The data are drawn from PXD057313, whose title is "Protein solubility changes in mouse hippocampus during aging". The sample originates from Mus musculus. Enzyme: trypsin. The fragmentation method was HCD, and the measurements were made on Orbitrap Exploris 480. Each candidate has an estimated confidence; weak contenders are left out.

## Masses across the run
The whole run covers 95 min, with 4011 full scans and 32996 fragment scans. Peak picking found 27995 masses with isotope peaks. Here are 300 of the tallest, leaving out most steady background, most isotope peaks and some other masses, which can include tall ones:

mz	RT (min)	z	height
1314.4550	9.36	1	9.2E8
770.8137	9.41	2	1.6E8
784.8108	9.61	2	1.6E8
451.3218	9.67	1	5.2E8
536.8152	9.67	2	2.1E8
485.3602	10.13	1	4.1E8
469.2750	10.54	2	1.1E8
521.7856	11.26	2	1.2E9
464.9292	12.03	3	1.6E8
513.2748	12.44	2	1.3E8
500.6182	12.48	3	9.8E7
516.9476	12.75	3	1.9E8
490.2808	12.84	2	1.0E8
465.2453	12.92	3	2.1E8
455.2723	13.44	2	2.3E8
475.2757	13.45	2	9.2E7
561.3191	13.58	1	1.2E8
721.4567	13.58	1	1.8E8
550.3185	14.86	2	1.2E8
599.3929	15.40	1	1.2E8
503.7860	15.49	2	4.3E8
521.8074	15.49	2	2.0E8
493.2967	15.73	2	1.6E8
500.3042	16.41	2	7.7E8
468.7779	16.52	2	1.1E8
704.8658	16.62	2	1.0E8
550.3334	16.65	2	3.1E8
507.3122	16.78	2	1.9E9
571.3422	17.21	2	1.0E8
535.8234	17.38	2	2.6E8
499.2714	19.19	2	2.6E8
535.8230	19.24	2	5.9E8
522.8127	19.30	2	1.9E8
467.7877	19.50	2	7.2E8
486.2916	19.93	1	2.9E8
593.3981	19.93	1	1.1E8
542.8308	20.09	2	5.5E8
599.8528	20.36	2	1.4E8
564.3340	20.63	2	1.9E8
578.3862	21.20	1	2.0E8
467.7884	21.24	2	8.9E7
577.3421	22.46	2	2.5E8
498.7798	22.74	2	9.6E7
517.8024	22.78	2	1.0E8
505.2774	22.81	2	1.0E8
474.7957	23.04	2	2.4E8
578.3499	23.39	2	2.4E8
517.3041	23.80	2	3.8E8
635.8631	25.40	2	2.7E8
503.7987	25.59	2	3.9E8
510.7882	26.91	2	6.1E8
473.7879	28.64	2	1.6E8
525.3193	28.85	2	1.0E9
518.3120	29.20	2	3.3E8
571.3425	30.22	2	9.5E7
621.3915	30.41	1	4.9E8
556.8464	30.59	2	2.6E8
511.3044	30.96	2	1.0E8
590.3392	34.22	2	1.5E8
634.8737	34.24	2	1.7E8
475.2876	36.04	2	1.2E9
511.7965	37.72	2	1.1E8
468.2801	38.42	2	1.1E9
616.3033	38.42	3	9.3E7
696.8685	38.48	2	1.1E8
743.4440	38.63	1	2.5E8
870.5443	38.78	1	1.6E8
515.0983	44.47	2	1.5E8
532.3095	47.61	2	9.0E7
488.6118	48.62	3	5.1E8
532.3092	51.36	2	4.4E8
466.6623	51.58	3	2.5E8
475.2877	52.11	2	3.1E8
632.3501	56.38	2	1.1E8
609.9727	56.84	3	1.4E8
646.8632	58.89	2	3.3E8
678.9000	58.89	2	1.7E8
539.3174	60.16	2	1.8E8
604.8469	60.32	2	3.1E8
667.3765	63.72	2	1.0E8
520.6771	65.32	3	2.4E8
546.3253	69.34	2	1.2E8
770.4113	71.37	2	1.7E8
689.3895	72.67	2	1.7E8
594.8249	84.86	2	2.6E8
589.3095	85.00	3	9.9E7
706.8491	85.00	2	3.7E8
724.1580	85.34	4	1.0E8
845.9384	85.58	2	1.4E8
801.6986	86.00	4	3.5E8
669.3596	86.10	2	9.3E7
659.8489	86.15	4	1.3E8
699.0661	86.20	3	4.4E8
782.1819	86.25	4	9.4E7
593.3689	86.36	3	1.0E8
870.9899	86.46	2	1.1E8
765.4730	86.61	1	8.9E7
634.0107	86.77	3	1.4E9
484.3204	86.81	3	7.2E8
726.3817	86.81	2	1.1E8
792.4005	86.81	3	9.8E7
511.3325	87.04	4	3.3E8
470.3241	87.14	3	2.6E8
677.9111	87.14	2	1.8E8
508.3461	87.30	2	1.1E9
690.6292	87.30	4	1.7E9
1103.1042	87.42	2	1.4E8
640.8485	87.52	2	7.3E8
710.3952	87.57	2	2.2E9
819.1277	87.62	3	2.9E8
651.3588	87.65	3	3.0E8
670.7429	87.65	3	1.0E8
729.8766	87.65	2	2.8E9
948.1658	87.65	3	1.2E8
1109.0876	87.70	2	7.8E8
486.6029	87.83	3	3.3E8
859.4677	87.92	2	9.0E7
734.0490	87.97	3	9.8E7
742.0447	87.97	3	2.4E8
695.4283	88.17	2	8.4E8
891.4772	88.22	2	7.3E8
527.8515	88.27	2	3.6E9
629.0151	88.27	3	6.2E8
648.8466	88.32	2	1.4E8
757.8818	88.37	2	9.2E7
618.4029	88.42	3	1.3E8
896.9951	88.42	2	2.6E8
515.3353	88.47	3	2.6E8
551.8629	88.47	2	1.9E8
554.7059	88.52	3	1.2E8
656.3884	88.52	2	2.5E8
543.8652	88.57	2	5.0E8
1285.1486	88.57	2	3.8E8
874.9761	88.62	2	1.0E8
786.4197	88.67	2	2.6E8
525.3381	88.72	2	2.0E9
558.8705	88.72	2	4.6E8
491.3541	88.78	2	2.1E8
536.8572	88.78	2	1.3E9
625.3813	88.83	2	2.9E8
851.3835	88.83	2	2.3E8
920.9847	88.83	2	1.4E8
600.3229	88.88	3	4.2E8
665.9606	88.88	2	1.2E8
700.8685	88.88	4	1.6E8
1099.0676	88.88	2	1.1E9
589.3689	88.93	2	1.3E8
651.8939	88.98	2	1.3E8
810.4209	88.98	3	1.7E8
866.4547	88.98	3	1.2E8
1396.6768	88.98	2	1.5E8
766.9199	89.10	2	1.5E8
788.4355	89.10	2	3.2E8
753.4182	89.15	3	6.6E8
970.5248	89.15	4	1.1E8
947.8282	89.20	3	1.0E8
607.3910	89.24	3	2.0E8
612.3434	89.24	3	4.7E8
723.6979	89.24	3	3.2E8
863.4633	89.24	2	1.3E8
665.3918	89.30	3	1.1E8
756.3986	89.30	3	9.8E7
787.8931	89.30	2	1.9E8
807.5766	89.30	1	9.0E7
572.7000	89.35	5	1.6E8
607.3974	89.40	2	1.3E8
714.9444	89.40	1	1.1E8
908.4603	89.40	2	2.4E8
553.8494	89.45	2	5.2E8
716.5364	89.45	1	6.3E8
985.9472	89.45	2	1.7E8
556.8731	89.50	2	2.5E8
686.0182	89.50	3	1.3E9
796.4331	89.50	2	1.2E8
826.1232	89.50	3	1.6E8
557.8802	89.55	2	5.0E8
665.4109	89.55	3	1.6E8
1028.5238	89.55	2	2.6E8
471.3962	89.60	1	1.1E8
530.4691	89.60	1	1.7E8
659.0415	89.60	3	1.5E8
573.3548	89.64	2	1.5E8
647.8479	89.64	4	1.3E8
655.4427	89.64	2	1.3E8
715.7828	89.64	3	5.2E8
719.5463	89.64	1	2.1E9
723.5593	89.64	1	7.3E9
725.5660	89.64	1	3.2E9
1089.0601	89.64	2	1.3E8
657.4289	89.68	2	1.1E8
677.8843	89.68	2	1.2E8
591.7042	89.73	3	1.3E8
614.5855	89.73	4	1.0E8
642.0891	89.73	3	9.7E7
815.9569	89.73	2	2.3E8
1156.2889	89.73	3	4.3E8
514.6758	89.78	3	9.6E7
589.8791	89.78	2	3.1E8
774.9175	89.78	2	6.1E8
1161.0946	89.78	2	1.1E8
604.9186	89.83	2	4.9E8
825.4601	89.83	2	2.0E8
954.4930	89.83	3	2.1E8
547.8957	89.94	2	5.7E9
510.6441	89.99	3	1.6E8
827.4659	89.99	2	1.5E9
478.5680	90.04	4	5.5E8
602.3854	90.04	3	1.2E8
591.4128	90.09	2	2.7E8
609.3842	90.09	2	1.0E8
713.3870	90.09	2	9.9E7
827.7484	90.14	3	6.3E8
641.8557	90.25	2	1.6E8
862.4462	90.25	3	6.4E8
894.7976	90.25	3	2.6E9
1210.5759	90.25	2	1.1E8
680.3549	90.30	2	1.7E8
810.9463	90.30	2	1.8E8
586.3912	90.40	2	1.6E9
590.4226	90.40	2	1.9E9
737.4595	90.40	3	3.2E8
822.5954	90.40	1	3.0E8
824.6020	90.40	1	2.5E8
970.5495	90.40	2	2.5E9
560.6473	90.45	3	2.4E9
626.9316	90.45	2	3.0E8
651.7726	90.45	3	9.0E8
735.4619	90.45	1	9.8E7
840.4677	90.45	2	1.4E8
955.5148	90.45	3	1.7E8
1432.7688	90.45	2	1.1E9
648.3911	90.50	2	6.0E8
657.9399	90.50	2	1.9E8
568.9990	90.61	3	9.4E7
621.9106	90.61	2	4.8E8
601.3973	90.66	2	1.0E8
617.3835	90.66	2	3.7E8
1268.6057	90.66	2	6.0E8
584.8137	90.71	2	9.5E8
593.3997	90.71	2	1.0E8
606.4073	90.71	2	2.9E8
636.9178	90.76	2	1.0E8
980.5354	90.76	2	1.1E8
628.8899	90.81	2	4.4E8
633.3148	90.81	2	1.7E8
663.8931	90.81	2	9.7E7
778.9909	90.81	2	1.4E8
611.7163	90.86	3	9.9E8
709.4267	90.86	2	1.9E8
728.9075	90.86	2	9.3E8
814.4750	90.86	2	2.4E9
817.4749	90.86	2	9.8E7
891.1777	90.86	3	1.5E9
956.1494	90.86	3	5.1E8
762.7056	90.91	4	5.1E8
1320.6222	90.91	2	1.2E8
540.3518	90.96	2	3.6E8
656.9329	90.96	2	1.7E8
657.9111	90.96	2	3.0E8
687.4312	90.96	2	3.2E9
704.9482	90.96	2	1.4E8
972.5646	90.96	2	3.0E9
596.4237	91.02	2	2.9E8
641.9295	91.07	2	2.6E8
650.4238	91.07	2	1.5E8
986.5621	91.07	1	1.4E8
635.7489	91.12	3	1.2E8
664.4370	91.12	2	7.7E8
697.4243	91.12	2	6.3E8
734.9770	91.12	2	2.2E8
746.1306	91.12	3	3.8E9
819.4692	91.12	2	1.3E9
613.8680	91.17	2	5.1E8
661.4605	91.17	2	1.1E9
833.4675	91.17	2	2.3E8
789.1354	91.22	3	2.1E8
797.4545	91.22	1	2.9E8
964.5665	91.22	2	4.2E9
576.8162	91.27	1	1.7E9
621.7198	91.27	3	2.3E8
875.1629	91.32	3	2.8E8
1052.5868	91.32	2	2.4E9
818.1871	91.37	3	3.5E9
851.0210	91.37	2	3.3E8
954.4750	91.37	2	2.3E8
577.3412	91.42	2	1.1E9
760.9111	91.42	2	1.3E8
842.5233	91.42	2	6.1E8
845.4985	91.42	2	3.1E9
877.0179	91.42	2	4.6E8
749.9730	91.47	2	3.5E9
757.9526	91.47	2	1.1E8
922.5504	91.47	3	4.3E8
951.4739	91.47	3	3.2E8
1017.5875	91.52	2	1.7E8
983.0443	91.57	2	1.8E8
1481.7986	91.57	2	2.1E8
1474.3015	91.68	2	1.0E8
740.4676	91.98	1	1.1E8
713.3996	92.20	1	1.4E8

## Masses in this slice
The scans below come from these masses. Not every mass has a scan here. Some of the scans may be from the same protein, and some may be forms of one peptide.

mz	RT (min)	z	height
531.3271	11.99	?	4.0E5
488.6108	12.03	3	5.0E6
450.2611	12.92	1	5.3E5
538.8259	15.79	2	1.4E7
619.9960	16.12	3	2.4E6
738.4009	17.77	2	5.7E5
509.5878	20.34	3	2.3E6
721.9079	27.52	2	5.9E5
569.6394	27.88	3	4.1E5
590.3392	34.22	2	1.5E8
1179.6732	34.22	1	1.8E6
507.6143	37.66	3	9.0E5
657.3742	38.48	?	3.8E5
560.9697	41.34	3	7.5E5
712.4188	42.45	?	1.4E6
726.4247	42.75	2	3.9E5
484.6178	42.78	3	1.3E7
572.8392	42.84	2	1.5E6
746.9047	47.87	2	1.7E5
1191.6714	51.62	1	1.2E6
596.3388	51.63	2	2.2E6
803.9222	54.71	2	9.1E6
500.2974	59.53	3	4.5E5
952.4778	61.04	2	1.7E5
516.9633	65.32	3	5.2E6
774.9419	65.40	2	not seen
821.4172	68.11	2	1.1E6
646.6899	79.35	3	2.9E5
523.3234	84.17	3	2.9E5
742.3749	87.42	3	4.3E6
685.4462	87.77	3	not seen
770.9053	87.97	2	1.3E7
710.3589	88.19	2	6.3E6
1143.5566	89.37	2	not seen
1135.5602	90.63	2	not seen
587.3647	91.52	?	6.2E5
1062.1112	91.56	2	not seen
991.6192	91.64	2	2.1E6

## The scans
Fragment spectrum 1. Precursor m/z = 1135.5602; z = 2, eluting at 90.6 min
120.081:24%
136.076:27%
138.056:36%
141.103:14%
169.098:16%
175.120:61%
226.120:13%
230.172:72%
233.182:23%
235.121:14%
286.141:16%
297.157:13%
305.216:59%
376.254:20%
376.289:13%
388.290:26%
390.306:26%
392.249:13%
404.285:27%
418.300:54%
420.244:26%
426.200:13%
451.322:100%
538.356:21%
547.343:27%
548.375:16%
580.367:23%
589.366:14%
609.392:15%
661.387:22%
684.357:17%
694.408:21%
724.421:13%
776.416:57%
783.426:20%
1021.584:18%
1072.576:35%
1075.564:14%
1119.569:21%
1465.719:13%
Leading candidate: [TMTpro]-DYTVSLDSDMDDASK[TMTpro]
Estimated probability: 0.99
Competing matches: none in contention
Identified fragments: y1+ = 451.322, intact tag = 305.216, imm Y = 136.076, b1+ = 420.244, y2+ = 538.356, b4+ = 783.426, b3+ = 684.357, y3+ = 609.392, a1+ = 392.249, y4+ = 724.421

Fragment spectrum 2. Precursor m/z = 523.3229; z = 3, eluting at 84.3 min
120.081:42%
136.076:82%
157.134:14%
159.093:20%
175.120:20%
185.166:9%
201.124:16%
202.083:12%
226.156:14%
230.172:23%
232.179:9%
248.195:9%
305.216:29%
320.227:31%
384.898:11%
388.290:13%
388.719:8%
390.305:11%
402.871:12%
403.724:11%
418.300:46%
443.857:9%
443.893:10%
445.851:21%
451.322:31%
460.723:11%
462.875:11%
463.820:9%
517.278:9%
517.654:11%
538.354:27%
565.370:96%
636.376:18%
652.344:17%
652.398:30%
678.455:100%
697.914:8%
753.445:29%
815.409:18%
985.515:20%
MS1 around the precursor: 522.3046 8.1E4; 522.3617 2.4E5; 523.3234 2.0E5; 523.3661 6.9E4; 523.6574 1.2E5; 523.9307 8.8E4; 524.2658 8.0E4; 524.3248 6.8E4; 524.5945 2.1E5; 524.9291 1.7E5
Leading candidate: [TMTpro]-IFLHTNSK[TMTpro]
Estimated probability: 0.99
Competing matches: none in contention
Identified fragments: b3+ = 678.455, b2+ = 565.370, b1+ = 418.300, imm F = 120.081, y1+ = 451.322, y3+ = 652.398, intact tag = 305.216, y4+ = 753.445, y2+ = 538.354, int(NS) = 202.083, a1+ = 390.305

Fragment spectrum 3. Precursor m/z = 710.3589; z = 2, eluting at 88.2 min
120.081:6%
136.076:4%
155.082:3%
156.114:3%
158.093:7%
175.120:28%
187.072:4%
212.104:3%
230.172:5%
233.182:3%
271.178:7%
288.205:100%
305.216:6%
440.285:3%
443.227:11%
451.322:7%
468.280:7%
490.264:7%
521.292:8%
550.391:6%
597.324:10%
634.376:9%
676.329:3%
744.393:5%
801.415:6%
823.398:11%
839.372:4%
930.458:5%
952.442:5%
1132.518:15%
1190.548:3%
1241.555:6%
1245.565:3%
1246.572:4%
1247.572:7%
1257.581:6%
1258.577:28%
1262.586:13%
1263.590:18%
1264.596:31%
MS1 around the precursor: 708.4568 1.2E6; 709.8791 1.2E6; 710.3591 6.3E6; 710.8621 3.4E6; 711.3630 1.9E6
Leading candidate: [TMTpro]-YEFGESDLR
Estimated probability: 0.99
Competing matches: none in contention
Identified fragments: y2+ = 288.205, y1+ = 175.120, b7+ = 1132.518, y7+ = 823.398, b2+ = 597.324, b1+ = 468.280, y1-NH3+ = 158.093, y4+ = 490.264, y2-NH3+ = 271.178, imm F = 120.081, b4+ = 801.415, intact tag = 305.216, b5+ = 930.458, b3+ = 744.393, y8+ = 952.442, imm Y = 136.076, int(GE) = 187.072, a1+ = 440.285, y6+ = 676.329

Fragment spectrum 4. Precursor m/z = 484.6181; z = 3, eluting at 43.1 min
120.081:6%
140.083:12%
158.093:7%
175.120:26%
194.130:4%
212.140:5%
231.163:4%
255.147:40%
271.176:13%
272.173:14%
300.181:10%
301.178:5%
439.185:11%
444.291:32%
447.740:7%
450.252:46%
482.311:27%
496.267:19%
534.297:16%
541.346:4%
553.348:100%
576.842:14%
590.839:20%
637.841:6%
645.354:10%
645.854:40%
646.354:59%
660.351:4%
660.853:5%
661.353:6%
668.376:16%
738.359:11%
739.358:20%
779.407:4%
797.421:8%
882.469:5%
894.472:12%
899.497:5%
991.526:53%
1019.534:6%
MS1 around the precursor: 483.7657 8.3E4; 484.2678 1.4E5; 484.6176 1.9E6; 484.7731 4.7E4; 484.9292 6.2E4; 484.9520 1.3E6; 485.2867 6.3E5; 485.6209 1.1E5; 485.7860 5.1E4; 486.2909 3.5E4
Leading candidate: [TMTpro]-RPPEDAPLPR
Estimated probability: 0.99
Competing matches: none in contention
Identified fragments: y5+ = 553.348, y9+ = 991.526, b5++ = 450.252, y2-NH3+ = 255.147, y4+ = 482.311, y1+ = 175.120, b8++ = 590.839, y9++ = 496.267, y6+ = 668.376, b7++ = 534.297, y2+ = 272.173, b2-NH3++ = 271.176, y8+ = 894.472, int(PPED) = 439.185, y7+ = 797.421, y8++ = 447.740, y1-NH3+ = 158.093, b5-NH3+ = 882.469, b5+ = 899.497, b1++ = 231.163, y7-H2O+ = 779.407, b2-NH3+ = 541.346

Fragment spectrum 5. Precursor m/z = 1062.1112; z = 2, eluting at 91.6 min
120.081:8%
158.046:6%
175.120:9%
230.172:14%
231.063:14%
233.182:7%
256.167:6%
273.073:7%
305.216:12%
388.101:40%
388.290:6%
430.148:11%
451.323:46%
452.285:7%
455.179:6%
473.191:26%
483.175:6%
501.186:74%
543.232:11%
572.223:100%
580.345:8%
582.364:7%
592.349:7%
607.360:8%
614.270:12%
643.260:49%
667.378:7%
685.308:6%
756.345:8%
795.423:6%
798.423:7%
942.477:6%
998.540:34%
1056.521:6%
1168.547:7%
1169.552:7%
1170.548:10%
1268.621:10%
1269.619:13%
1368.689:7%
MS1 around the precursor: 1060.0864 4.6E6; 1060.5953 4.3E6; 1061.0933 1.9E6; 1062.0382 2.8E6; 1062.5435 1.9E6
Leading candidate: [TMTpro]-FQSISTEFLALMK[TMTpro]
Estimated probability: 0.90
Competing matches: none in contention
Identified fragments: y1+ = 451.323, intact tag = 305.216, b2+ = 580.345, imm F = 120.081, b3+ = 667.378, b1+ = 452.285, y2+ = 582.364

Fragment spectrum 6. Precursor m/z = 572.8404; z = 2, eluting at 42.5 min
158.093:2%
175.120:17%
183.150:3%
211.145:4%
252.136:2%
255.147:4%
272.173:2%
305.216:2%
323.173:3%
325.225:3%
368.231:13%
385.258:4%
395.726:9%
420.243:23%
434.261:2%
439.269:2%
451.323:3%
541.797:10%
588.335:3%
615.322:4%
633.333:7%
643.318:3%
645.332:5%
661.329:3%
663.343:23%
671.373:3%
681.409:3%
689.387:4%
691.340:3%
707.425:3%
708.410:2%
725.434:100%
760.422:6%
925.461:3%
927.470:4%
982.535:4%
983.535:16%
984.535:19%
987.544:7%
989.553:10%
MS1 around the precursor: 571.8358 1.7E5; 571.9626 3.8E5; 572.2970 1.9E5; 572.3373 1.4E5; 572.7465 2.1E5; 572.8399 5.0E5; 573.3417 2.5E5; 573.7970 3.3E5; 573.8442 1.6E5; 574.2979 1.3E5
Leading candidate: [TMTpro]-DPATAPLR
Estimated probability: 0.99
Competing matches: none in contention
Identified fragments: y7+ = 725.434, b1+ = 420.243, y1+ = 175.120, y3-NH3+ = 368.231, b5+ = 760.422, y3+ = 385.258, b4+ = 689.387, int(PL) = 211.145, b3+ = 588.335, int(PL-CO) = 183.150, b4-H2O+ = 671.373, y7-H2O+ = 707.425, y7-NH3+ = 708.410, y4-NH3+ = 439.269, y1-NH3+ = 158.093, intact tag = 305.216

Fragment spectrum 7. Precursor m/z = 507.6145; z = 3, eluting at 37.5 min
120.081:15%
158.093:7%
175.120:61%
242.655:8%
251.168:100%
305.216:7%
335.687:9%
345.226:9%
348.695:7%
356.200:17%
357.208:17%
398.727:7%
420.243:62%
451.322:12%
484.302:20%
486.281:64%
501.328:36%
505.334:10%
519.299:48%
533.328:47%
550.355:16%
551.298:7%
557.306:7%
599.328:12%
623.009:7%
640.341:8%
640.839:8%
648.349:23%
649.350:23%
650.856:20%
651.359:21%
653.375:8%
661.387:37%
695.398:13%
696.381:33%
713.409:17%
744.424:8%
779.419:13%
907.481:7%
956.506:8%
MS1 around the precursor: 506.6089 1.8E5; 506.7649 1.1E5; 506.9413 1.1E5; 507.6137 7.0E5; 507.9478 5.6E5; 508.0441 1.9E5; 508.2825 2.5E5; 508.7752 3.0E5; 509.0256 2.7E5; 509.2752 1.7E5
Leading candidate: [TMTpro]-DIQM[Oxidation]PDGIRR
Estimated probability: 0.99
Competing matches: none in contention
Identified fragments: y4++ = 251.168, precursor-CH4SO+++ = 486.281, b1+ = 420.243, y1+ = 175.120, y9-CH4SO++ = 519.299, b2+ = 533.328, b3+ = 661.387, y4+ = 501.328, y6-NH3+ = 696.381, y4-NH3+ = 484.302, y6++ = 357.208, y6+ = 713.409, y6-H2O+ = 695.398, y5-NH3+ = 599.328, a2+ = 505.334, b4-CH4SO+ = 744.424, b6-CH4SO+ = 956.506, y4-NH3++ = 242.655, intact tag = 305.216, y1-NH3+ = 158.093, y6-NH3++ = 348.695, y9++ = 551.298

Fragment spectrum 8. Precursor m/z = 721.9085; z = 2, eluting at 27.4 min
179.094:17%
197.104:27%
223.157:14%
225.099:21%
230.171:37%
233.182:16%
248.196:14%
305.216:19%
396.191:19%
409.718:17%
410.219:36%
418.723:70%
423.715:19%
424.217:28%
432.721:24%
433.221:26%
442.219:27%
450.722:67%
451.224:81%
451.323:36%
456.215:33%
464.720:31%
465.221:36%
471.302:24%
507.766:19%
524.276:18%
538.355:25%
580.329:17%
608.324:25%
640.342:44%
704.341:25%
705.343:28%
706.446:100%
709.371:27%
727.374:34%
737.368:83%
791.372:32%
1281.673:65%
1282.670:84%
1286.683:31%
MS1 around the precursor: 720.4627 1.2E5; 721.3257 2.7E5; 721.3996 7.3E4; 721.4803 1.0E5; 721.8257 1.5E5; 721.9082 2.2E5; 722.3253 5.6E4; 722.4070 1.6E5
Leading candidate: [TMTpro]-SSEEPASK[TMTpro]
Estimated probability: 0.99
Competing matches: none in contention
Identified fragments: y4+ = 706.446, b4+ = 737.368, y1+ = 451.323, a4+ = 709.371, b3+ = 608.324, y2+ = 538.355, intact tag = 305.216, a3+ = 580.329

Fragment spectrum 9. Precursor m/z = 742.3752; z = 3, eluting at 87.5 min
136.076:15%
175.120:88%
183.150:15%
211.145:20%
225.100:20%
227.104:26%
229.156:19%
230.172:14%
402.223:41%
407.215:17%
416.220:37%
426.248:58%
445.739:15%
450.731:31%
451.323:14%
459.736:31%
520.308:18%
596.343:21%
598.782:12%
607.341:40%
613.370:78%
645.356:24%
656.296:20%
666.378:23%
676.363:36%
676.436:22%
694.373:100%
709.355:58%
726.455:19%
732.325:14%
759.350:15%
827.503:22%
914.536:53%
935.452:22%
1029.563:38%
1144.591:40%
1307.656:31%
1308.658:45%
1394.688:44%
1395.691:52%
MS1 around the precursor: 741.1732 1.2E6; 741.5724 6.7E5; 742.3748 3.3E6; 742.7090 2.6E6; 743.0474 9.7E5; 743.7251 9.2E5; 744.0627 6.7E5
Leading candidate: [TMTpro]-SQSSHSYDDSTLPLIDR
Estimated probability: 0.99
Competing matches: none in contention
Identified fragments: b4+ = 694.373, y1+ = 175.120, y5+ = 613.370, y8+ = 914.536, y12+ 13C = 1395.691, y11+ 13C = 1308.658, y12+ = 1394.688, b3+ = 607.341, y10+ = 1144.591, y9+ = 1029.563, b5++ = 416.220, b4-H2O+ = 676.363, b6-H2O++ = 450.731, b6++ = 459.736, y11+ = 1307.656, a4+ = 666.378, y7+ = 827.503, y5-NH3+ = 596.343, int(LP) = 211.145, b9++ = 656.296, int(SH) = 225.100, y6+ = 726.455, b2+ = 520.308, b5-H2O++ = 407.215, int(LP-CO) = 183.150, imm Y = 136.076, b8++ = 598.782

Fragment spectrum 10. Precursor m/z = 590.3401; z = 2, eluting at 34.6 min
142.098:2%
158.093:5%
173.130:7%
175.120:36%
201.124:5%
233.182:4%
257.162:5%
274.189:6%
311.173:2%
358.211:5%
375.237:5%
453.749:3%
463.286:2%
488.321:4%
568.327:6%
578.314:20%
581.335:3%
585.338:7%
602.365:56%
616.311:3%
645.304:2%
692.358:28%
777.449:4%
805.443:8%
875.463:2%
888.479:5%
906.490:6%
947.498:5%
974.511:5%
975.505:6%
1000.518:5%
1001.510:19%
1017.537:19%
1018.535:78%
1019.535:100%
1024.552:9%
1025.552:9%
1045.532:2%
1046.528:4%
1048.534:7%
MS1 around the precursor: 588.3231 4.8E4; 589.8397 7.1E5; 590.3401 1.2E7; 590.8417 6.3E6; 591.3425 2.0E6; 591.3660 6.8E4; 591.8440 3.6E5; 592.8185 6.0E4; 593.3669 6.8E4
Leading candidate: [TMTpro]-GTDNITVR
Estimated probability: 0.99
Competing matches: none in contention
Identified fragments: y5+ = 602.365, y1+ = 175.120, b4+ = 692.358, b3+ = 578.314, b5+ = 805.443, y5-NH3+ = 585.338, b6+ = 906.490, y2+ = 274.189, y1-NH3+ = 158.093, y3+ = 375.237, b6-H2O+ = 888.479, y3-NH3+ = 358.211, y2-NH3+ = 257.162, y4+ = 488.321, a5+ = 777.449, precursor-H2O++ = 581.335, b2+ = 463.286

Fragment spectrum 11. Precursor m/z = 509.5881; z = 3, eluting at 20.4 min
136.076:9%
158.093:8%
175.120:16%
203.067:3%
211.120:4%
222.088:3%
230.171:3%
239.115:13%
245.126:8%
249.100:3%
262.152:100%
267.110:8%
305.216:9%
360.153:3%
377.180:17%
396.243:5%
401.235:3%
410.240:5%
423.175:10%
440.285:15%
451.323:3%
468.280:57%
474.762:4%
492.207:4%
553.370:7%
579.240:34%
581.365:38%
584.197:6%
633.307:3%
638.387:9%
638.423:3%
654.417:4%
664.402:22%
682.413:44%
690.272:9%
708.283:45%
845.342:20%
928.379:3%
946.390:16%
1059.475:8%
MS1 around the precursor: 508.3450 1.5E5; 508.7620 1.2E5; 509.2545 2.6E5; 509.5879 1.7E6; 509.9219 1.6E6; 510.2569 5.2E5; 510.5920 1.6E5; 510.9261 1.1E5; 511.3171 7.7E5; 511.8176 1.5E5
Leading candidate: [TMTpro]-YITHESDDSR
Estimated probability: 0.99
Competing matches: none in contention
Identified fragments: y2+ = 262.152, b1+ = 468.280, y6+ = 708.283, b3+ = 682.413, b2+ = 581.365, y5+ = 579.240, b3-H2O+ = 664.402, y7+ = 845.342, y3+ = 377.180, y8+ = 946.390, y1+ = 175.120, a1+ = 440.285, int(TH) = 239.115, y7++ = 423.175, y6-H2O+ = 690.272, imm Y = 136.076, intact tag = 305.216, y1-NH3+ = 158.093, int(HE) = 267.110, y9+ = 1059.475, y2-NH3+ = 245.126, a2+ = 553.370, b4++ = 410.240, int(TH-CO) = 211.120, y4+ = 492.207, a3+ = 654.417, b5++ = 474.762, y8-H2O+ = 928.379, b8++ = 633.307, b4-H2O++ = 401.235, int(HE-H2O) = 249.100, y3-NH3+ = 360.153, int(SD) = 203.067

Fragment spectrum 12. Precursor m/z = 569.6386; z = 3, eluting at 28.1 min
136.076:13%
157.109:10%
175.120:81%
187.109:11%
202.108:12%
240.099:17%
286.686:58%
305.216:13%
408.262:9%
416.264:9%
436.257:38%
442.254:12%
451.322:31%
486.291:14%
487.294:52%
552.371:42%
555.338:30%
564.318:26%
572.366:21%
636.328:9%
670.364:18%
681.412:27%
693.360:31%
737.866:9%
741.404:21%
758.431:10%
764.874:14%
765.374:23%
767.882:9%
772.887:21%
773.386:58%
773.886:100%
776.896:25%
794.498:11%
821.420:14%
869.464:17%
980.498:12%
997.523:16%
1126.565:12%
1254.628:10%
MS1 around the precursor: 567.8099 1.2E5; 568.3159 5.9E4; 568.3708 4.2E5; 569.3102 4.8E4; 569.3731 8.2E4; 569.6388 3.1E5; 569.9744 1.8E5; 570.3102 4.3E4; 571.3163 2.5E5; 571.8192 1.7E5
Leading candidate: [TMTpro]-MQEQQADLQRR
Estimated probability: 0.99
Competing matches: none in contention
Identified fragments: y1+ = 175.120, y4++ = 286.686, b1+ = 436.257, b3+ = 693.360, y4-NH3+ = 555.338, b2+ = 564.318, y4+ = 572.366, y6-NH3+ = 741.404, y5-NH3+ = 670.364, y7-NH3+ = 869.464, y8-NH3+ = 997.523, b4+ = 821.420, intact tag = 305.216, y9-NH3+ = 1126.565, y3-NH3+ = 442.254, y6+ = 758.431, y1-H2O+ = 157.109, y10-NH3+ = 1254.628, a1+ = 408.262, y10++ = 636.328

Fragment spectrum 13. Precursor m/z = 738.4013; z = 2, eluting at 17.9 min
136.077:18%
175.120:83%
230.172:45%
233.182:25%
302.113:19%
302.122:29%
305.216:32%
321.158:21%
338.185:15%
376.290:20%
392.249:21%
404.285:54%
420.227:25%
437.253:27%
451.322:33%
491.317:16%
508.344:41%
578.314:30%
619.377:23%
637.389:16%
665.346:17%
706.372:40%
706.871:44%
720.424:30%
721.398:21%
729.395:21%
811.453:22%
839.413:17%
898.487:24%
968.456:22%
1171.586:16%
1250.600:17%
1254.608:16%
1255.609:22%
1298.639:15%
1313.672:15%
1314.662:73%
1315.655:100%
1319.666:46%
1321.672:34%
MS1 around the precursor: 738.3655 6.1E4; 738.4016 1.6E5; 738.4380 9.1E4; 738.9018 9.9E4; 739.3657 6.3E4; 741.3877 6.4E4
Leading candidate: [TMTpro]-SGESSSEGK[TMTpro]
Estimated probability: 0.99
Competing matches: none in contention
Identified fragments: y2+ = 508.344, y1+ = 451.322, intact tag = 305.216, b3+ = 578.314, y6+ = 898.487, y3-H2O+ = 619.377, y5+ = 811.453, b7+ = 968.456, precursor-H2O++ = 729.395, b1+ = 392.249, b4+ = 665.346, b6+ = 839.413, y2-NH3+ = 491.317, y3+ = 637.389

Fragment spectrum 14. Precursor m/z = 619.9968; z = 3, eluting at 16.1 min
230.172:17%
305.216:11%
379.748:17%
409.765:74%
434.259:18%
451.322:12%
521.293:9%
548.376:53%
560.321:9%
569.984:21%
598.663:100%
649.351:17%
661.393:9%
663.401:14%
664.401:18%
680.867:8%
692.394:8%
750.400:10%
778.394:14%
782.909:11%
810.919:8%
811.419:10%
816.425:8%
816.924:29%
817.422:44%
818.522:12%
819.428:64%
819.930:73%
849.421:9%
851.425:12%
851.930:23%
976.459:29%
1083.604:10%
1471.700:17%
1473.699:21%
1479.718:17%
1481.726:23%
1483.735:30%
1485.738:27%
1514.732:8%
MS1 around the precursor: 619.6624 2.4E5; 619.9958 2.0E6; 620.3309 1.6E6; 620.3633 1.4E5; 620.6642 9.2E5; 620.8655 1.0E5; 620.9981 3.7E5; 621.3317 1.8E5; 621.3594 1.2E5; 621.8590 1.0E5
Leading candidate: [TMTpro]-ESQEM[Oxidation]DNRPK[TMTpro]
Estimated probability: 0.99
Competing matches: none in contention
Identified fragments: precursor-CH4SO+++ = 598.663, y4++ = 409.765, y2+ = 548.376, b6-CH4SO+ = 976.459, b1+ = 434.259, b3+ = 649.351, b4+ = 778.394, y4+ = 818.522, y1+ = 451.322, intact tag = 305.216, a4+ = 750.400, b2+ = 521.293

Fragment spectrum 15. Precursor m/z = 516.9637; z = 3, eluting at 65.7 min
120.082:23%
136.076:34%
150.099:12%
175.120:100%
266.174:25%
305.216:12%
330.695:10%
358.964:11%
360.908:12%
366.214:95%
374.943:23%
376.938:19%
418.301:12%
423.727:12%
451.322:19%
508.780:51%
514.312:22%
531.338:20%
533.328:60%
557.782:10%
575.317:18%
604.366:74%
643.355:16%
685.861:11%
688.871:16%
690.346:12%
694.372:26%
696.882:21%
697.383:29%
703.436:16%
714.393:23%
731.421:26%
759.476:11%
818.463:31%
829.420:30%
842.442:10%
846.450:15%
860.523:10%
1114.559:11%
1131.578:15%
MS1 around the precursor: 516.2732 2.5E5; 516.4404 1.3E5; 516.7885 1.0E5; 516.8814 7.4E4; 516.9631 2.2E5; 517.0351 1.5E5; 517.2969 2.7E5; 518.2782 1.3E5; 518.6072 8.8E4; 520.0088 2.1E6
Leading candidate: [TMTpro]-IDAVDAETVRR
Estimated probability: 0.99
Competing matches: none in contention
Identified fragments: y1+ = 175.120, y6++ = 366.214, b3+ = 604.366, b2+ = 533.328, y9++ = 508.780, b5+ = 818.463, y7-NH3+ = 829.420, y6+ = 731.421, y4++ = 266.174, y6-NH3+ = 714.393, y4-NH3+ = 514.312, y4+ = 531.338, b4+ = 703.436, y5-NH3+ = 643.355, y7+ = 846.450, y10+ = 1131.578, intact tag = 305.216, b1+ = 418.301, y7++ = 423.727, y10-NH3+ = 1114.559, y10-NH3++ = 557.782, y5++ = 330.695

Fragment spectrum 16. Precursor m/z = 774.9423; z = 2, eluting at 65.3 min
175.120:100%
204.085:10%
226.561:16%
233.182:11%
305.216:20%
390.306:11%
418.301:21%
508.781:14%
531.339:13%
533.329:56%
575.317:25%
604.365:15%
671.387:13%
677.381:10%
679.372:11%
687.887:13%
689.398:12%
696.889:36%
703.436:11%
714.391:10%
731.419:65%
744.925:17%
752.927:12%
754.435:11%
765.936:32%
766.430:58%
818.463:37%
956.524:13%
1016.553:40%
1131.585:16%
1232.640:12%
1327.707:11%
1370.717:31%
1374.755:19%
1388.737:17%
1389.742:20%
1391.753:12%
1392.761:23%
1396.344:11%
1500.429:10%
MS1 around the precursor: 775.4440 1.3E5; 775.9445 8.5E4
Same neutral mass as scan 15, at another charge and at about the same time. The peaks in common include that scan's b3+, b4+, b5+, y1+, y4+, y6+, y9++ and y10+.
Leading candidate: [TMTpro]-IDAVDAETVRR
Estimated probability: 0.99
Competing matches: none in contention
Identified fragments: y1+ = 175.120, y6+ = 731.419, precursor-NH3++ = 766.430, b2+ = 533.329, y9+ = 1016.553, b5+ = 818.463, precursor-H2O++ = 765.936, b1+ = 418.301, intact tag = 305.216, b10+ = 1374.755, y10+ = 1131.585, b3+ = 604.365, y9++ = 508.781, b10++ = 687.887, y4+ = 531.339, b10-NH3++ = 679.372, a1+ = 390.306, b4+ = 703.436, y6-NH3+ = 714.391

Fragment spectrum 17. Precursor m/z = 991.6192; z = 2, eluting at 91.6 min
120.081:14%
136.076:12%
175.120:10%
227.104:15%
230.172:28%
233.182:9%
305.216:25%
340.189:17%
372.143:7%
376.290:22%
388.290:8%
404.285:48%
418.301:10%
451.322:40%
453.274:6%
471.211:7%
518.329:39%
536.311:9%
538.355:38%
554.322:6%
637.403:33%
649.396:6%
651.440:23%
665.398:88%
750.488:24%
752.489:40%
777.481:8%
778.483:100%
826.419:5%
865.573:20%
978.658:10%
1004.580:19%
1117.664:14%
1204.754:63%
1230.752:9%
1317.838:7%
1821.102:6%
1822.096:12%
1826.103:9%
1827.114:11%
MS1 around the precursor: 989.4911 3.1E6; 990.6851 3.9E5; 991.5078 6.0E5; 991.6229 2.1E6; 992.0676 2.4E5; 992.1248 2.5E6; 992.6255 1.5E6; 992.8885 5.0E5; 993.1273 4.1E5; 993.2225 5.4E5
Leading candidate: [TMTpro]-VNFLPEIITLSK[TMTpro]
Estimated probability: 0.99
Competing matches: none in contention
Identified fragments: b4+ = 778.483, b3+ = 665.398, y8+ = 1204.754, b1+ = 404.285, y4+ = 752.489, y1+ = 451.322, b2+ = 518.329, y2+ = 538.355, a3+ = 637.403, intact tag = 305.216, a4+ = 750.488, y3+ = 651.440, a1+ = 376.290, y5+ = 865.573, b6+ = 1004.580, int(LPE) = 340.189, int(PE) = 227.104, b7+ = 1117.664, imm F = 120.081, y6+ = 978.658, b8+ = 1230.752, y9+ = 1317.838, int(LPEI) = 453.274, int(PEIIT) = 554.322

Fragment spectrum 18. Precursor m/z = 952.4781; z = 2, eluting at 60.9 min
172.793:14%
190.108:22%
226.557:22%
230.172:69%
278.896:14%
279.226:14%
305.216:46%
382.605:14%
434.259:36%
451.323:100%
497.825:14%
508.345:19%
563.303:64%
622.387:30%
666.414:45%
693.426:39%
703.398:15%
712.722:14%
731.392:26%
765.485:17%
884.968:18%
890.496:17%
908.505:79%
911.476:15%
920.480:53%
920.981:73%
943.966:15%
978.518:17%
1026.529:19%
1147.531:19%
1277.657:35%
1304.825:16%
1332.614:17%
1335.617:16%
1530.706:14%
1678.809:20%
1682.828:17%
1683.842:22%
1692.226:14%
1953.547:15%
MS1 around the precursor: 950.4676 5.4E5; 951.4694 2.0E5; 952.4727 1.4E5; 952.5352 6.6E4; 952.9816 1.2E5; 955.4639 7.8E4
Leading candidate: [TMTpro]-EEPAM[Oxidation]SMDANGK[TMTpro]
Estimated probability: 0.98
Competing matches: none in contention
Identified fragments: y1+ = 451.323, precursor-CH4SO++ 13C = 920.981, b2+ = 563.303, precursor-CH4SO++ = 920.480, intact tag = 305.216, y4+ = 693.426, b1+ = 434.259, y10-CH4SO+ = 1277.657, y3+ = 622.387, b4+ = 731.392, y2+ = 508.345, b8-CH4SO+ = 1147.531, y7+ = 1026.529, b10-CH4SO+ = 1332.614, a4+ = 703.398, precursor-NH3++ = 943.966

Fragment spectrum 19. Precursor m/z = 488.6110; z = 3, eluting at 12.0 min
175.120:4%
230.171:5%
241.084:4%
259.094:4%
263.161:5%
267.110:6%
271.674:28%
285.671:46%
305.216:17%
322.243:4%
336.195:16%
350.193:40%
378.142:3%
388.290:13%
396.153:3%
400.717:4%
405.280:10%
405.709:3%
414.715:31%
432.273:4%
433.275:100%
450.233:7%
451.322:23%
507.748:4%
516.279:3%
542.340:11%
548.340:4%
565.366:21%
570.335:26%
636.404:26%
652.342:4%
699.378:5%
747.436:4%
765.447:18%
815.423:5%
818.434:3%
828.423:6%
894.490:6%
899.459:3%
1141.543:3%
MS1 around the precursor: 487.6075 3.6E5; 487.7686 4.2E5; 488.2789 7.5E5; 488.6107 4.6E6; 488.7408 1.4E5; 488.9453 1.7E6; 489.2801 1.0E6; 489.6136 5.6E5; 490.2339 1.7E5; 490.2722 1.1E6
Leading candidate: [TMTpro]-QHEEANK[TMTpro]
Estimated probability: 0.99
Competing matches: none in contention
Identified fragments: b1+ = 433.275, b2++ = 285.671, b3++ = 350.193, b4++ = 414.715, b2+ = 570.335, y3+ = 636.404, y1+ = 451.322, y2+ = 565.366, y4+ = 765.447, intact tag = 305.216, a2+ = 542.340, a1+ = 405.280, b5++ = 450.233, int(HE) = 267.110, y5+ = 894.490, b4+ = 828.423, b3+ = 699.378, int(EE-H2O) = 241.084, y2-NH3+ = 548.340, y4-H2O+ = 747.436, int(EE) = 259.094, int(HEE) = 396.153, y6++ = 516.279, b4-H2O++ = 405.709, int(HEE-H2O) = 378.142, b5+ = 899.459

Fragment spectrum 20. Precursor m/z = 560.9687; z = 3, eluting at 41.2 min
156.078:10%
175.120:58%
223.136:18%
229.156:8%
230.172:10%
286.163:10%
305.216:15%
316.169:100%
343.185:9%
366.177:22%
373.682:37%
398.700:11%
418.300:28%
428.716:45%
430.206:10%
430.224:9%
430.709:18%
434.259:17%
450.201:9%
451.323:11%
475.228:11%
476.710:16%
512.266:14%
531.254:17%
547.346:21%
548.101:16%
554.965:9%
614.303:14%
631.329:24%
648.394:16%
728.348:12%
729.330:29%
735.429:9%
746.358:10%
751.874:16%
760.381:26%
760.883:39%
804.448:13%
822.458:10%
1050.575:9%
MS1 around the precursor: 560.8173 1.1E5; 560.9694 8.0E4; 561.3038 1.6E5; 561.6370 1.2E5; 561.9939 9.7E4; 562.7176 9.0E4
Leading candidate: [TMTpro]-IETSSLDGENRR
Estimated probability: 0.99
Competing matches: none in contention
Identified fragments: y5++ = 316.169, y1+ = 175.120, y6++ = 373.682, y6-NH3+ = 729.330, b1+ = 418.300, y5+ = 631.329, b2+ = 547.346, y3++ = 223.136, b3+ = 648.394, intact tag = 305.216, y5-NH3+ = 614.303, b5-H2O+ = 804.448, y6-H2O+ = 728.348, y6+ = 746.358, b5+ = 822.458, b7+ = 1050.575, y7++ = 430.224, b4+ = 735.429, precursor-H2O+++ = 554.965

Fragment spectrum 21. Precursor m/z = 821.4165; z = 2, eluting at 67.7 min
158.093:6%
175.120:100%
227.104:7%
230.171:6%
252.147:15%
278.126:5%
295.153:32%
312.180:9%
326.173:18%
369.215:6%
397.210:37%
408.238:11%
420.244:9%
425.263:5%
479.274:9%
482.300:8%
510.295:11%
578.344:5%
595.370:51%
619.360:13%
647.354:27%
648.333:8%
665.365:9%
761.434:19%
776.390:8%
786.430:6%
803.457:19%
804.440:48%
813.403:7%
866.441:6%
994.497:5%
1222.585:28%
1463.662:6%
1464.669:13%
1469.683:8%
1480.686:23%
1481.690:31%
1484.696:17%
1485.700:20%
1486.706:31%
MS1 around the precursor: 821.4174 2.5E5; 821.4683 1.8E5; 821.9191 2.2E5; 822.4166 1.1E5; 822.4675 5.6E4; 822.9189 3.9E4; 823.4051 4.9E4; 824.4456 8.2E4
Leading candidate: [TMTpro]-DNNQFASASLDR
Estimated probability: 0.90
Competing matches: none in contention
Identified fragments: y1+ = 175.120, y11+ = 1222.585, b1+ = 420.244, b3+ = 648.333, b4+ = 776.390, y8+ = 866.441, y1-NH3+ = 158.093, b6+ = 994.497

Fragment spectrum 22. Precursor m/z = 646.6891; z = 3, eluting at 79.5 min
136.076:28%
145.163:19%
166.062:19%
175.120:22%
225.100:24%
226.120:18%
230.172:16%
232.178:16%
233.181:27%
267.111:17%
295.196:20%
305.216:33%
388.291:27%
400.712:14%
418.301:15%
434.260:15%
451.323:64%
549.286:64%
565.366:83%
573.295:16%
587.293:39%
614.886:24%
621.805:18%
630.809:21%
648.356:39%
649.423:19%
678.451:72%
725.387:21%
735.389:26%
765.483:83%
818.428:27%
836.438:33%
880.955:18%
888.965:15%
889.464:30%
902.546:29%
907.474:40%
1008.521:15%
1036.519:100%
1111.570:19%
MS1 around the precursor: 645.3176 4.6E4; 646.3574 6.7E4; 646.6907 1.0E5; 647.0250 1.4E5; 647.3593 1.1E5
Leading candidate: [TMTpro]-EDVSTAEHSLNK[TMTpro]
Estimated probability: 0.99
Competing matches: none in contention
Identified fragments: b7+ = 1036.519, y4+ = 765.483, y2+ = 565.366, y3+ = 678.451, b2+ = 549.286, y1+ = 451.323, b6+ = 907.474, b8++ = 587.293, b3+ = 648.356, b5+ = 836.438, intact tag = 305.216, b6-H2O+ = 889.464, y5+ = 902.546, b5-H2O+ = 818.428, b4+ = 735.389, int(HS) = 225.100, b9++ = 630.809, b9-H2O++ = 621.805, int(EH) = 267.111, a7+ = 1008.521, b1+ = 434.260

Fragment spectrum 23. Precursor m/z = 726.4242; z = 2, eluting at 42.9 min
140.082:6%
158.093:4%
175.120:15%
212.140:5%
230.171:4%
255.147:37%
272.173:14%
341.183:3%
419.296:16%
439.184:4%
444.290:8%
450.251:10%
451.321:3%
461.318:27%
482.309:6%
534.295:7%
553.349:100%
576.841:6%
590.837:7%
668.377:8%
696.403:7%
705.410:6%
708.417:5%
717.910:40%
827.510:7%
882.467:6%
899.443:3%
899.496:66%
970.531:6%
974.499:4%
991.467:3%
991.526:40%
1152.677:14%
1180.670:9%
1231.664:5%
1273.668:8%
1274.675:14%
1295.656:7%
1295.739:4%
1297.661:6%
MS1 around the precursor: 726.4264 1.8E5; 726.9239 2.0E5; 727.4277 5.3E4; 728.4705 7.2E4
The same neutral mass as scan 4, in a different charge state and at about the same time. Recurring here: that scan's b7++, b8++, y1+, y2+, y4+, y5+, y6+ and y9+.
Leading candidate: [TMTpro]-RPPEDAPLPR
Estimated probability: 0.99
Competing matches: none in contention
Identified fragments: y5+ = 553.349, b5+ = 899.496, y9+ = 991.526, precursor-NH3++ = 717.910, y2-NH3+ = 255.147, b1+ = 461.318, y1+ = 175.120, a8+ = 1152.677, y2+ = 272.173, b5++ = 450.251, b8+ = 1180.670, y6+ = 668.377, b8++ = 590.837, b7++ = 534.295, b5-NH3+ = 882.467, y4+ = 482.309, b6+ = 970.531, y1-NH3+ = 158.093, int(PPED) = 439.184, y9-NH3+ = 974.499

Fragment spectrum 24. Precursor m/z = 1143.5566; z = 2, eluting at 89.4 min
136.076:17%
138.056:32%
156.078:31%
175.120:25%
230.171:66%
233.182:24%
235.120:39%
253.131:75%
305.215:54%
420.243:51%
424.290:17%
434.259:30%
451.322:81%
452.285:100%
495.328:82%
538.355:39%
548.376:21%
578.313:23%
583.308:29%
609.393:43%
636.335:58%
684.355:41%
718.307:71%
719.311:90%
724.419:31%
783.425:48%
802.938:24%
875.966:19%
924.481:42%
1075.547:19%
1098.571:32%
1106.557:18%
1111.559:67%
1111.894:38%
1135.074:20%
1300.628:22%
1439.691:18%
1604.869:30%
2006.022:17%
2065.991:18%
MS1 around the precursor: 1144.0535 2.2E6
Compared with scan 1, this peptide measures about 15.99 Da heavier. Recurring here: scan 1's b1+, b3+, b4+, y1+, y2+, y3+ and y4+.
Leading candidate: [TMTpro]-DYTVSLDSDM[Oxidation]DDASK[TMTpro]
Estimated probability: 0.99
Competing matches: none in contention
Identified fragments: y1+ = 451.322, precursor-CH4SO++ = 1111.559, intact tag = 305.215, b1+ = 420.243, b4+ = 783.425, y3+ = 609.393, b3+ = 684.355, y2+ = 538.355, b7+ = 1098.571, y4+ = 724.419, b2+ = 583.308, b9+ = 1300.628, y11-CH4SO+ = 1439.691, imm Y = 136.076

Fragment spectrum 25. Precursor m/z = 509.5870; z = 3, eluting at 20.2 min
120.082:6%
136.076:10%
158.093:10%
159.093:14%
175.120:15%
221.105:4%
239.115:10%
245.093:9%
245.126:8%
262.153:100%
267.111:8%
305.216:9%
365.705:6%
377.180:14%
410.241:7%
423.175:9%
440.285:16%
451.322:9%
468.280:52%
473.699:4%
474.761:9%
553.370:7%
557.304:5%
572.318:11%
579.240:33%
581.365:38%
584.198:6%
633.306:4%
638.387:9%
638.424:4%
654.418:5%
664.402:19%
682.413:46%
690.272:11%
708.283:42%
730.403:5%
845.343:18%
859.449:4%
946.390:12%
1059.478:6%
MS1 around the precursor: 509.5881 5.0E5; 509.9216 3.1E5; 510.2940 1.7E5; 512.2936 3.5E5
Same precursor as scan 11 and at about the same time. Shared peaks include that scan's y2+, y3+, y5+, y6+, y7+, y7++, y8+ and y9+.
Leading candidate: [TMTpro]-YITHESDDSR
Estimated probability: 0.99
Competing matches: none in contention
Identified fragments: y2+ = 262.153, b1+ = 468.280, b3+ = 682.413, y6+ = 708.283, b2+ = 581.365, y5+ = 579.240, b3-H2O+ = 664.402, y7+ = 845.343, a1+ = 440.285, y1+ = 175.120, y3+ = 377.180, y8+ = 946.390, y6-H2O+ = 690.272, imm Y = 136.076, y1-NH3+ = 158.093, int(TH) = 239.115, y7++ = 423.175, b5++ = 474.761, intact tag = 305.216, int(HE) = 267.111, y2-NH3+ = 245.126, b4++ = 410.241, a2+ = 553.370, y9+ = 1059.478, a3+ = 654.418, b8++ = 633.306, int(TH-H2O) = 221.105, y8++ = 473.699

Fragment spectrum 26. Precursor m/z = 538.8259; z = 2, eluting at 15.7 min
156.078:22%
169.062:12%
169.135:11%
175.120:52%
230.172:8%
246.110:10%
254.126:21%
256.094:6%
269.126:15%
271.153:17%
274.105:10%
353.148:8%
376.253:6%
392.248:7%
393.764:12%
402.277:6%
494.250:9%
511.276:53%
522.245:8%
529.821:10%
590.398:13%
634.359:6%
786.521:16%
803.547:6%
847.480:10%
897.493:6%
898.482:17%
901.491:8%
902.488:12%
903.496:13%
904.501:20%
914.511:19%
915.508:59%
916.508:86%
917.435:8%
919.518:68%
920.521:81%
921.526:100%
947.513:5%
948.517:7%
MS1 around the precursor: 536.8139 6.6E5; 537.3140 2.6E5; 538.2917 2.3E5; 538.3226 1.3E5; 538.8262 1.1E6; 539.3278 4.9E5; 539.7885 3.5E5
Leading candidate: [Acetyl]-SGSPVK[TMTpro]R
Estimated probability: 0.90
Competing matches: none in contention
Identified fragments: y1+ = 175.120, y4-NH3+ = 786.521, y2-NH3+ = 590.398, b2-H2O+ = 169.062, y4-NH3++ = 393.764, a3+ = 246.110, precursor-H2O++ = 529.821, b3+ = 274.105, b4-H2O+ = 353.148, b3-H2O+ = 256.094, y4++ = 402.277, y4+ = 803.547

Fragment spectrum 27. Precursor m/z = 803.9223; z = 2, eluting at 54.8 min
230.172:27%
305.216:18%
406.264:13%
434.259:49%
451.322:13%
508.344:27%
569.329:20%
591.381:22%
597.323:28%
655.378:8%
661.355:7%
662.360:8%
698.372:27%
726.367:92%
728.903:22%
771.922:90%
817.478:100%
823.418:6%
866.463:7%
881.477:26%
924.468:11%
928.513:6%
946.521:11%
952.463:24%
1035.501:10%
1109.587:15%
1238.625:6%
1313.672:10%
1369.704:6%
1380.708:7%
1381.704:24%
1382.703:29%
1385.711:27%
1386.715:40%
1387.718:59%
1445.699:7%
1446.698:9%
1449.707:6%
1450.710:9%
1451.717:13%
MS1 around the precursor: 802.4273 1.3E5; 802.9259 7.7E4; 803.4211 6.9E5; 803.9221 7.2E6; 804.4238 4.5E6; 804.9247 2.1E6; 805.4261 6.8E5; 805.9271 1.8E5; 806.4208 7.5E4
Leading candidate: [TMTpro]-EYEPEM[Oxidation]GK[TMTpro]
Estimated probability: 0.99
Competing matches: none in contention
Identified fragments: y5-CH4SO+ = 817.478, b3+ = 726.367, precursor-CH4SO++ = 771.922, b1+ = 434.259, b2+ = 597.323, a3+ = 698.372, y2+ = 508.344, y5+ = 881.477, b5+ = 952.463, y3-CH4SO+ = 591.381, a2+ = 569.329, intact tag = 305.216, y7-CH4SO+ = 1109.587, a1+ = 406.264, y1+ = 451.322, y6-CH4SO+ = 946.521, a5+ = 924.468, b6-CH4SO+ = 1035.501, y3+ = 655.378, b4+ = 823.418

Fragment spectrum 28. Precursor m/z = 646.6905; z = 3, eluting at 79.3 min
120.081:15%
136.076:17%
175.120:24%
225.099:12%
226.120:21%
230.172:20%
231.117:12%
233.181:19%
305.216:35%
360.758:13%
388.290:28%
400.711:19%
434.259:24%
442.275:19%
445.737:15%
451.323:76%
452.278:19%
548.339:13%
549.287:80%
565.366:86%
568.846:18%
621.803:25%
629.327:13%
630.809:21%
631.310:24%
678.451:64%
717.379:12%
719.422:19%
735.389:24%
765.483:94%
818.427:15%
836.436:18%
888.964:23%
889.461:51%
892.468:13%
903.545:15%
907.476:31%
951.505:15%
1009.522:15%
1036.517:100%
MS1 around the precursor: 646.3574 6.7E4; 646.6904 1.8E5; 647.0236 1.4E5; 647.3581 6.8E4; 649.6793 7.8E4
Same precursor as scan 22 and at about the same time. The peaks in common include that scan's b5+, b6+, b7+, b9++, y1+, y2+, y3+ and y4+.
Leading candidate: [TMTpro]-EDVSTAEHSLNK[TMTpro]
Estimated probability: 0.99
Competing matches: none in contention
Identified fragments: b7+ = 1036.517, y4+ = 765.483, y2+ = 565.366, b2+ = 549.287, y1+ = 451.323, y3+ = 678.451, b6-H2O+ = 889.461, intact tag = 305.216, b6+ = 907.476, b9-H2O++ = 621.803, b1+ = 434.259, b4+ = 735.389, b9++ 13C = 631.310, b9++ = 630.809, b5+ = 836.436, b5-H2O+ = 818.427, y2-NH3+ = 548.339, int(HS) = 225.099, b4-H2O+ = 717.379

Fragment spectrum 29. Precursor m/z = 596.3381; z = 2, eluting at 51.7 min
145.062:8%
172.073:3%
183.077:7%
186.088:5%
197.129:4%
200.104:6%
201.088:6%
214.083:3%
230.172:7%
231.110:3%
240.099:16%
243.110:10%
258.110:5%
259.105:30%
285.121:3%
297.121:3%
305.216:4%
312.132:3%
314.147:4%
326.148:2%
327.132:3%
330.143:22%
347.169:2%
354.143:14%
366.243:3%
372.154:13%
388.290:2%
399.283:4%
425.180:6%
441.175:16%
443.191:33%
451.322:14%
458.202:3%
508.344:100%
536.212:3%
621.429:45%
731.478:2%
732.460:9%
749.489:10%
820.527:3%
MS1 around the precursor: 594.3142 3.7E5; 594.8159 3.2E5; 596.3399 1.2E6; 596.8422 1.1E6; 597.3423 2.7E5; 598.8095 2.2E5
Leading candidate: [Acetyl]-ASGNAQIGK[TMTpro]
Estimated probability: 0.99
Competing matches: none in contention
Identified fragments: y2+ = 508.344, y3+ = 621.429, b5+ = 443.191, int(SGN) = 259.105, int(SGNA) = 330.143, b3-H2O+ = 240.099, y1+ = 451.322, b4-H2O+ = 354.143, b4+ = 372.154, int(GNA) = 243.110, y4+ = 749.489, y4-NH3+ = 732.460, int(SG) = 145.062, b2-H2O+ = 183.077, b5-H2O+ = 425.180, b2+ = 201.088, int(AQ) = 200.104, b3+ = 258.110, int(NA) = 186.088, intact tag = 305.216, int(NAQ) = 314.147, y5+ = 820.527, int(GN) = 172.073, y4-H2O+ = 731.478

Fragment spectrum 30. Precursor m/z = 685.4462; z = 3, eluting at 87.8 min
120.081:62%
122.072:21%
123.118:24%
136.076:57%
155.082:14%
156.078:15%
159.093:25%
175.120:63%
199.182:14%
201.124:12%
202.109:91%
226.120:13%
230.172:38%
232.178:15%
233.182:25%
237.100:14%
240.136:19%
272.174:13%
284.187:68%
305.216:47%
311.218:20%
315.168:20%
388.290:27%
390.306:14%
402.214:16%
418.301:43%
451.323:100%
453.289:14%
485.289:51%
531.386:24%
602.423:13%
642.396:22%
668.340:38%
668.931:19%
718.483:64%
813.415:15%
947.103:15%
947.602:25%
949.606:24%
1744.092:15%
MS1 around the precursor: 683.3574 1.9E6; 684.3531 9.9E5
Leading candidate: [TMTpro]-LIATSNK[TMTpro]PAVK[TMTpro]
Estimated probability: 0.99
Competing matches: none in contention
Identified fragments: y1+ = 451.323, y4+ = 718.483, intact tag = 305.216, b1+ = 418.301, b2+ = 531.386, y3++ = 311.218, b7++ = 668.931, a1+ = 390.306, b3+ = 602.423

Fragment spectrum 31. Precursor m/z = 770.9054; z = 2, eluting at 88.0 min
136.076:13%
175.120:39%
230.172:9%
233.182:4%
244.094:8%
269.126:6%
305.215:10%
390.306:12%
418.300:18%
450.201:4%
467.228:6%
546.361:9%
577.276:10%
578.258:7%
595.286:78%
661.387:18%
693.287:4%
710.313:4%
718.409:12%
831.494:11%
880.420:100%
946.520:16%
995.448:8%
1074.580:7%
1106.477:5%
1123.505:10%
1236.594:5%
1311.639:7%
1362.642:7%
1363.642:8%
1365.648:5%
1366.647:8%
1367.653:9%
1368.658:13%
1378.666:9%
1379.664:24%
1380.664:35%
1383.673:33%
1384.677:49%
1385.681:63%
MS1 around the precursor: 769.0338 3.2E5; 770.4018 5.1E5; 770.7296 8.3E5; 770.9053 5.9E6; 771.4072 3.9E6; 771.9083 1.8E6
Leading candidate: [TMTpro]-LQDGLDQYER
Estimated probability: 0.99
Competing matches: none in contention
Identified fragments: y7+ = 880.420, y4+ = 595.286, y1+ = 175.120, b3+ = 661.387, b1+ = 418.300, b6+ = 946.520, imm Y = 136.076, b4+ = 718.409, a1+ = 390.306, b5+ = 831.494, y9+ = 1123.505, intact tag = 305.215, y4-H2O+ = 577.276, b2+ = 546.361, int(QD) = 244.094, y8+ = 995.448, y4-NH3+ = 578.258, b7+ = 1074.580, y3+ = 467.228, y9-NH3+ = 1106.477, y3-NH3+ = 450.201, y5-NH3+ = 693.287, y5+ = 710.313

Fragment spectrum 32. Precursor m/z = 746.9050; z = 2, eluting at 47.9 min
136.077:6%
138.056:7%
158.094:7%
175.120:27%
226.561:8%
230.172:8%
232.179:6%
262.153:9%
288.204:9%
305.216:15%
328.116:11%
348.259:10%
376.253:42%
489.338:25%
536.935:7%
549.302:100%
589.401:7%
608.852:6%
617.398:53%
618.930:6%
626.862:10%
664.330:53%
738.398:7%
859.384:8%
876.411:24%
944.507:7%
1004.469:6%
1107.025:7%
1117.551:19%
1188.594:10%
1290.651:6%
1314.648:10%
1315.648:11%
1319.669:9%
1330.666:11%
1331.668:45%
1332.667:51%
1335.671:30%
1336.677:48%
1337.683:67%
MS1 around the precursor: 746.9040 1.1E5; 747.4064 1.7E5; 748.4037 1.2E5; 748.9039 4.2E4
Leading candidate: [TMTpro]-ALQPDDSTVSR
Estimated probability: 0.99
Competing matches: none in contention
Identified fragments: y5+ = 549.302, y6+ = 664.330, b3+ = 617.398, b1+ = 376.253, y1+ = 175.120, b2+ = 489.338, y8+ = 876.411, y10+ = 1117.551, intact tag = 305.216, int(PDD) = 328.116, a1+ = 348.259, y2+ = 262.153, y8-NH3+ = 859.384, a3+ = 589.401, y1-NH3+ = 158.094, precursor-NH3++ = 738.398, b6+ = 944.507, y9+ = 1004.469

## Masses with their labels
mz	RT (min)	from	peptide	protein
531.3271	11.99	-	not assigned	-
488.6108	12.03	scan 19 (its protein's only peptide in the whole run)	[TMTpro]-QHEEANK[TMTpro]	Psip1 (rests on one peptide)
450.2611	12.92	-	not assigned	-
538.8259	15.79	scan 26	[Acetyl]-SGSPVK[TMTpro]R	Taldo1
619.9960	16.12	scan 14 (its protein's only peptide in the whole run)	[TMTpro]-ESQEM[Oxidation]DNRPK[TMTpro]	Necap1 (rests on one peptide)
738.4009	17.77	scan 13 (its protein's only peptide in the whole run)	[TMTpro]-SGESSSEGK[TMTpro]	Ppp1r16b (rests on one peptide)
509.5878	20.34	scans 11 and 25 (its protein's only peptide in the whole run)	[TMTpro]-YITHESDDSR	Prkd1 (rests on one peptide)
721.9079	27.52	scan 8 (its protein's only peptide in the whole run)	[TMTpro]-SSEEPASK[TMTpro]	Zfp512b (rests on one peptide)
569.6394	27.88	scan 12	[TMTpro]-MQEQQADLQRR	Dctn1
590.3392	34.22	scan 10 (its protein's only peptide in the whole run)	[TMTpro]-GTDNITVR	Lsamp (rests on one peptide)
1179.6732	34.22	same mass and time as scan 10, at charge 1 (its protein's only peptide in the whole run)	[TMTpro]-GTDNITVR	Lsamp (rests on one peptide)
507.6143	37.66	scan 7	[TMTpro]-DIQM[Oxidation]PDGIRR	Dync1h1
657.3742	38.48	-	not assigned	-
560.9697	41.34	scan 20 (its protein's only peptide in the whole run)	[TMTpro]-IETSSLDGENRR	Nid2 (rests on one peptide)
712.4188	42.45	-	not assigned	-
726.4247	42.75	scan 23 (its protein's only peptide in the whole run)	[TMTpro]-RPPEDAPLPR	Ildr2 (rests on one peptide)
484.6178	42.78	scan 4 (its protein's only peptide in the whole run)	[TMTpro]-RPPEDAPLPR	Ildr2 (rests on one peptide)
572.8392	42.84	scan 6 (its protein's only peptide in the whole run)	[TMTpro]-DPATAPLR	Dyrk1a (rests on one peptide)
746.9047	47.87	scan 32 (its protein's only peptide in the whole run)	[TMTpro]-ALQPDDSTVSR	Heatr6 (rests on one peptide)
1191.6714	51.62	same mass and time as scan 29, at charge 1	[Acetyl]-ASGNAQIGK[TMTpro]	Prdx2
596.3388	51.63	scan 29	[Acetyl]-ASGNAQIGK[TMTpro]	Prdx2
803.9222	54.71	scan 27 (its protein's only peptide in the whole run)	[TMTpro]-EYEPEM[Oxidation]GK[TMTpro]	Atp2a2 (or a close relative) (rests on one peptide)
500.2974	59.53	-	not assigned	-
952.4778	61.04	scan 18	[TMTpro]-EEPAM[Oxidation]SMDANGK[TMTpro]	Copb2
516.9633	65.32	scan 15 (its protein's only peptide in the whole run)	[TMTpro]-IDAVDAETVRR	Pmpcb (rests on one peptide)
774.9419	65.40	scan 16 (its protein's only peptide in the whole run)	[TMTpro]-IDAVDAETVRR	Pmpcb (rests on one peptide)
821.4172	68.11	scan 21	[TMTpro]-DNNQFASASLDR	Copb2
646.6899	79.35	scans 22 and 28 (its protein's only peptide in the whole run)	[TMTpro]-EDVSTAEHSLNK[TMTpro]	Myo16 (rests on one peptide)
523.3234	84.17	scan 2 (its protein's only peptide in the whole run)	[TMTpro]-IFLHTNSK[TMTpro]	Snx11 (rests on one peptide)
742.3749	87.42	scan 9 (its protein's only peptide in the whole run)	[TMTpro]-SQSSHSYDDSTLPLIDR	Ctnnd1 (rests on one peptide)
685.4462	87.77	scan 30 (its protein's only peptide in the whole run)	[TMTpro]-LIATSNK[TMTpro]PAVK[TMTpro]	Kctd10 (rests on one peptide)
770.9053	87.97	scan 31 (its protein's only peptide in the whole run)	[TMTpro]-LQDGLDQYER	Armh3 (rests on one peptide)
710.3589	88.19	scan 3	[TMTpro]-YEFGESDLR	Dync1h1
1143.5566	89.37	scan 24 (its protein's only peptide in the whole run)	[TMTpro]-DYTVSLDSDM[Oxidation]DDASK[TMTpro]	Camsap2 (rests on one peptide)
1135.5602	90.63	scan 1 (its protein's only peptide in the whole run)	[TMTpro]-DYTVSLDSDMDDASK[TMTpro]	Camsap2 (rests on one peptide)
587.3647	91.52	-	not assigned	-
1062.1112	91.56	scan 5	[TMTpro]-FQSISTEFLALMK[TMTpro]	Dync1h1
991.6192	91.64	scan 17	[TMTpro]-VNFLPEIITLSK[TMTpro]	Dync1h1

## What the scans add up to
- Scans 3, 5, 7 and 17: 4 peptides of Cytoplasmic dynein 1 heavy chain 1 (Dync1h1, Q9JHU4). These scans cover residues 735-746, 1566-1578, 4203-4211 and 4291-4300 of its 4644 residues.
- Scans 18 and 21: 2 peptides of Coatomer subunit beta' (Copb2, O55029). These scans cover residues 154-165 and 302-313 of its 905 residues.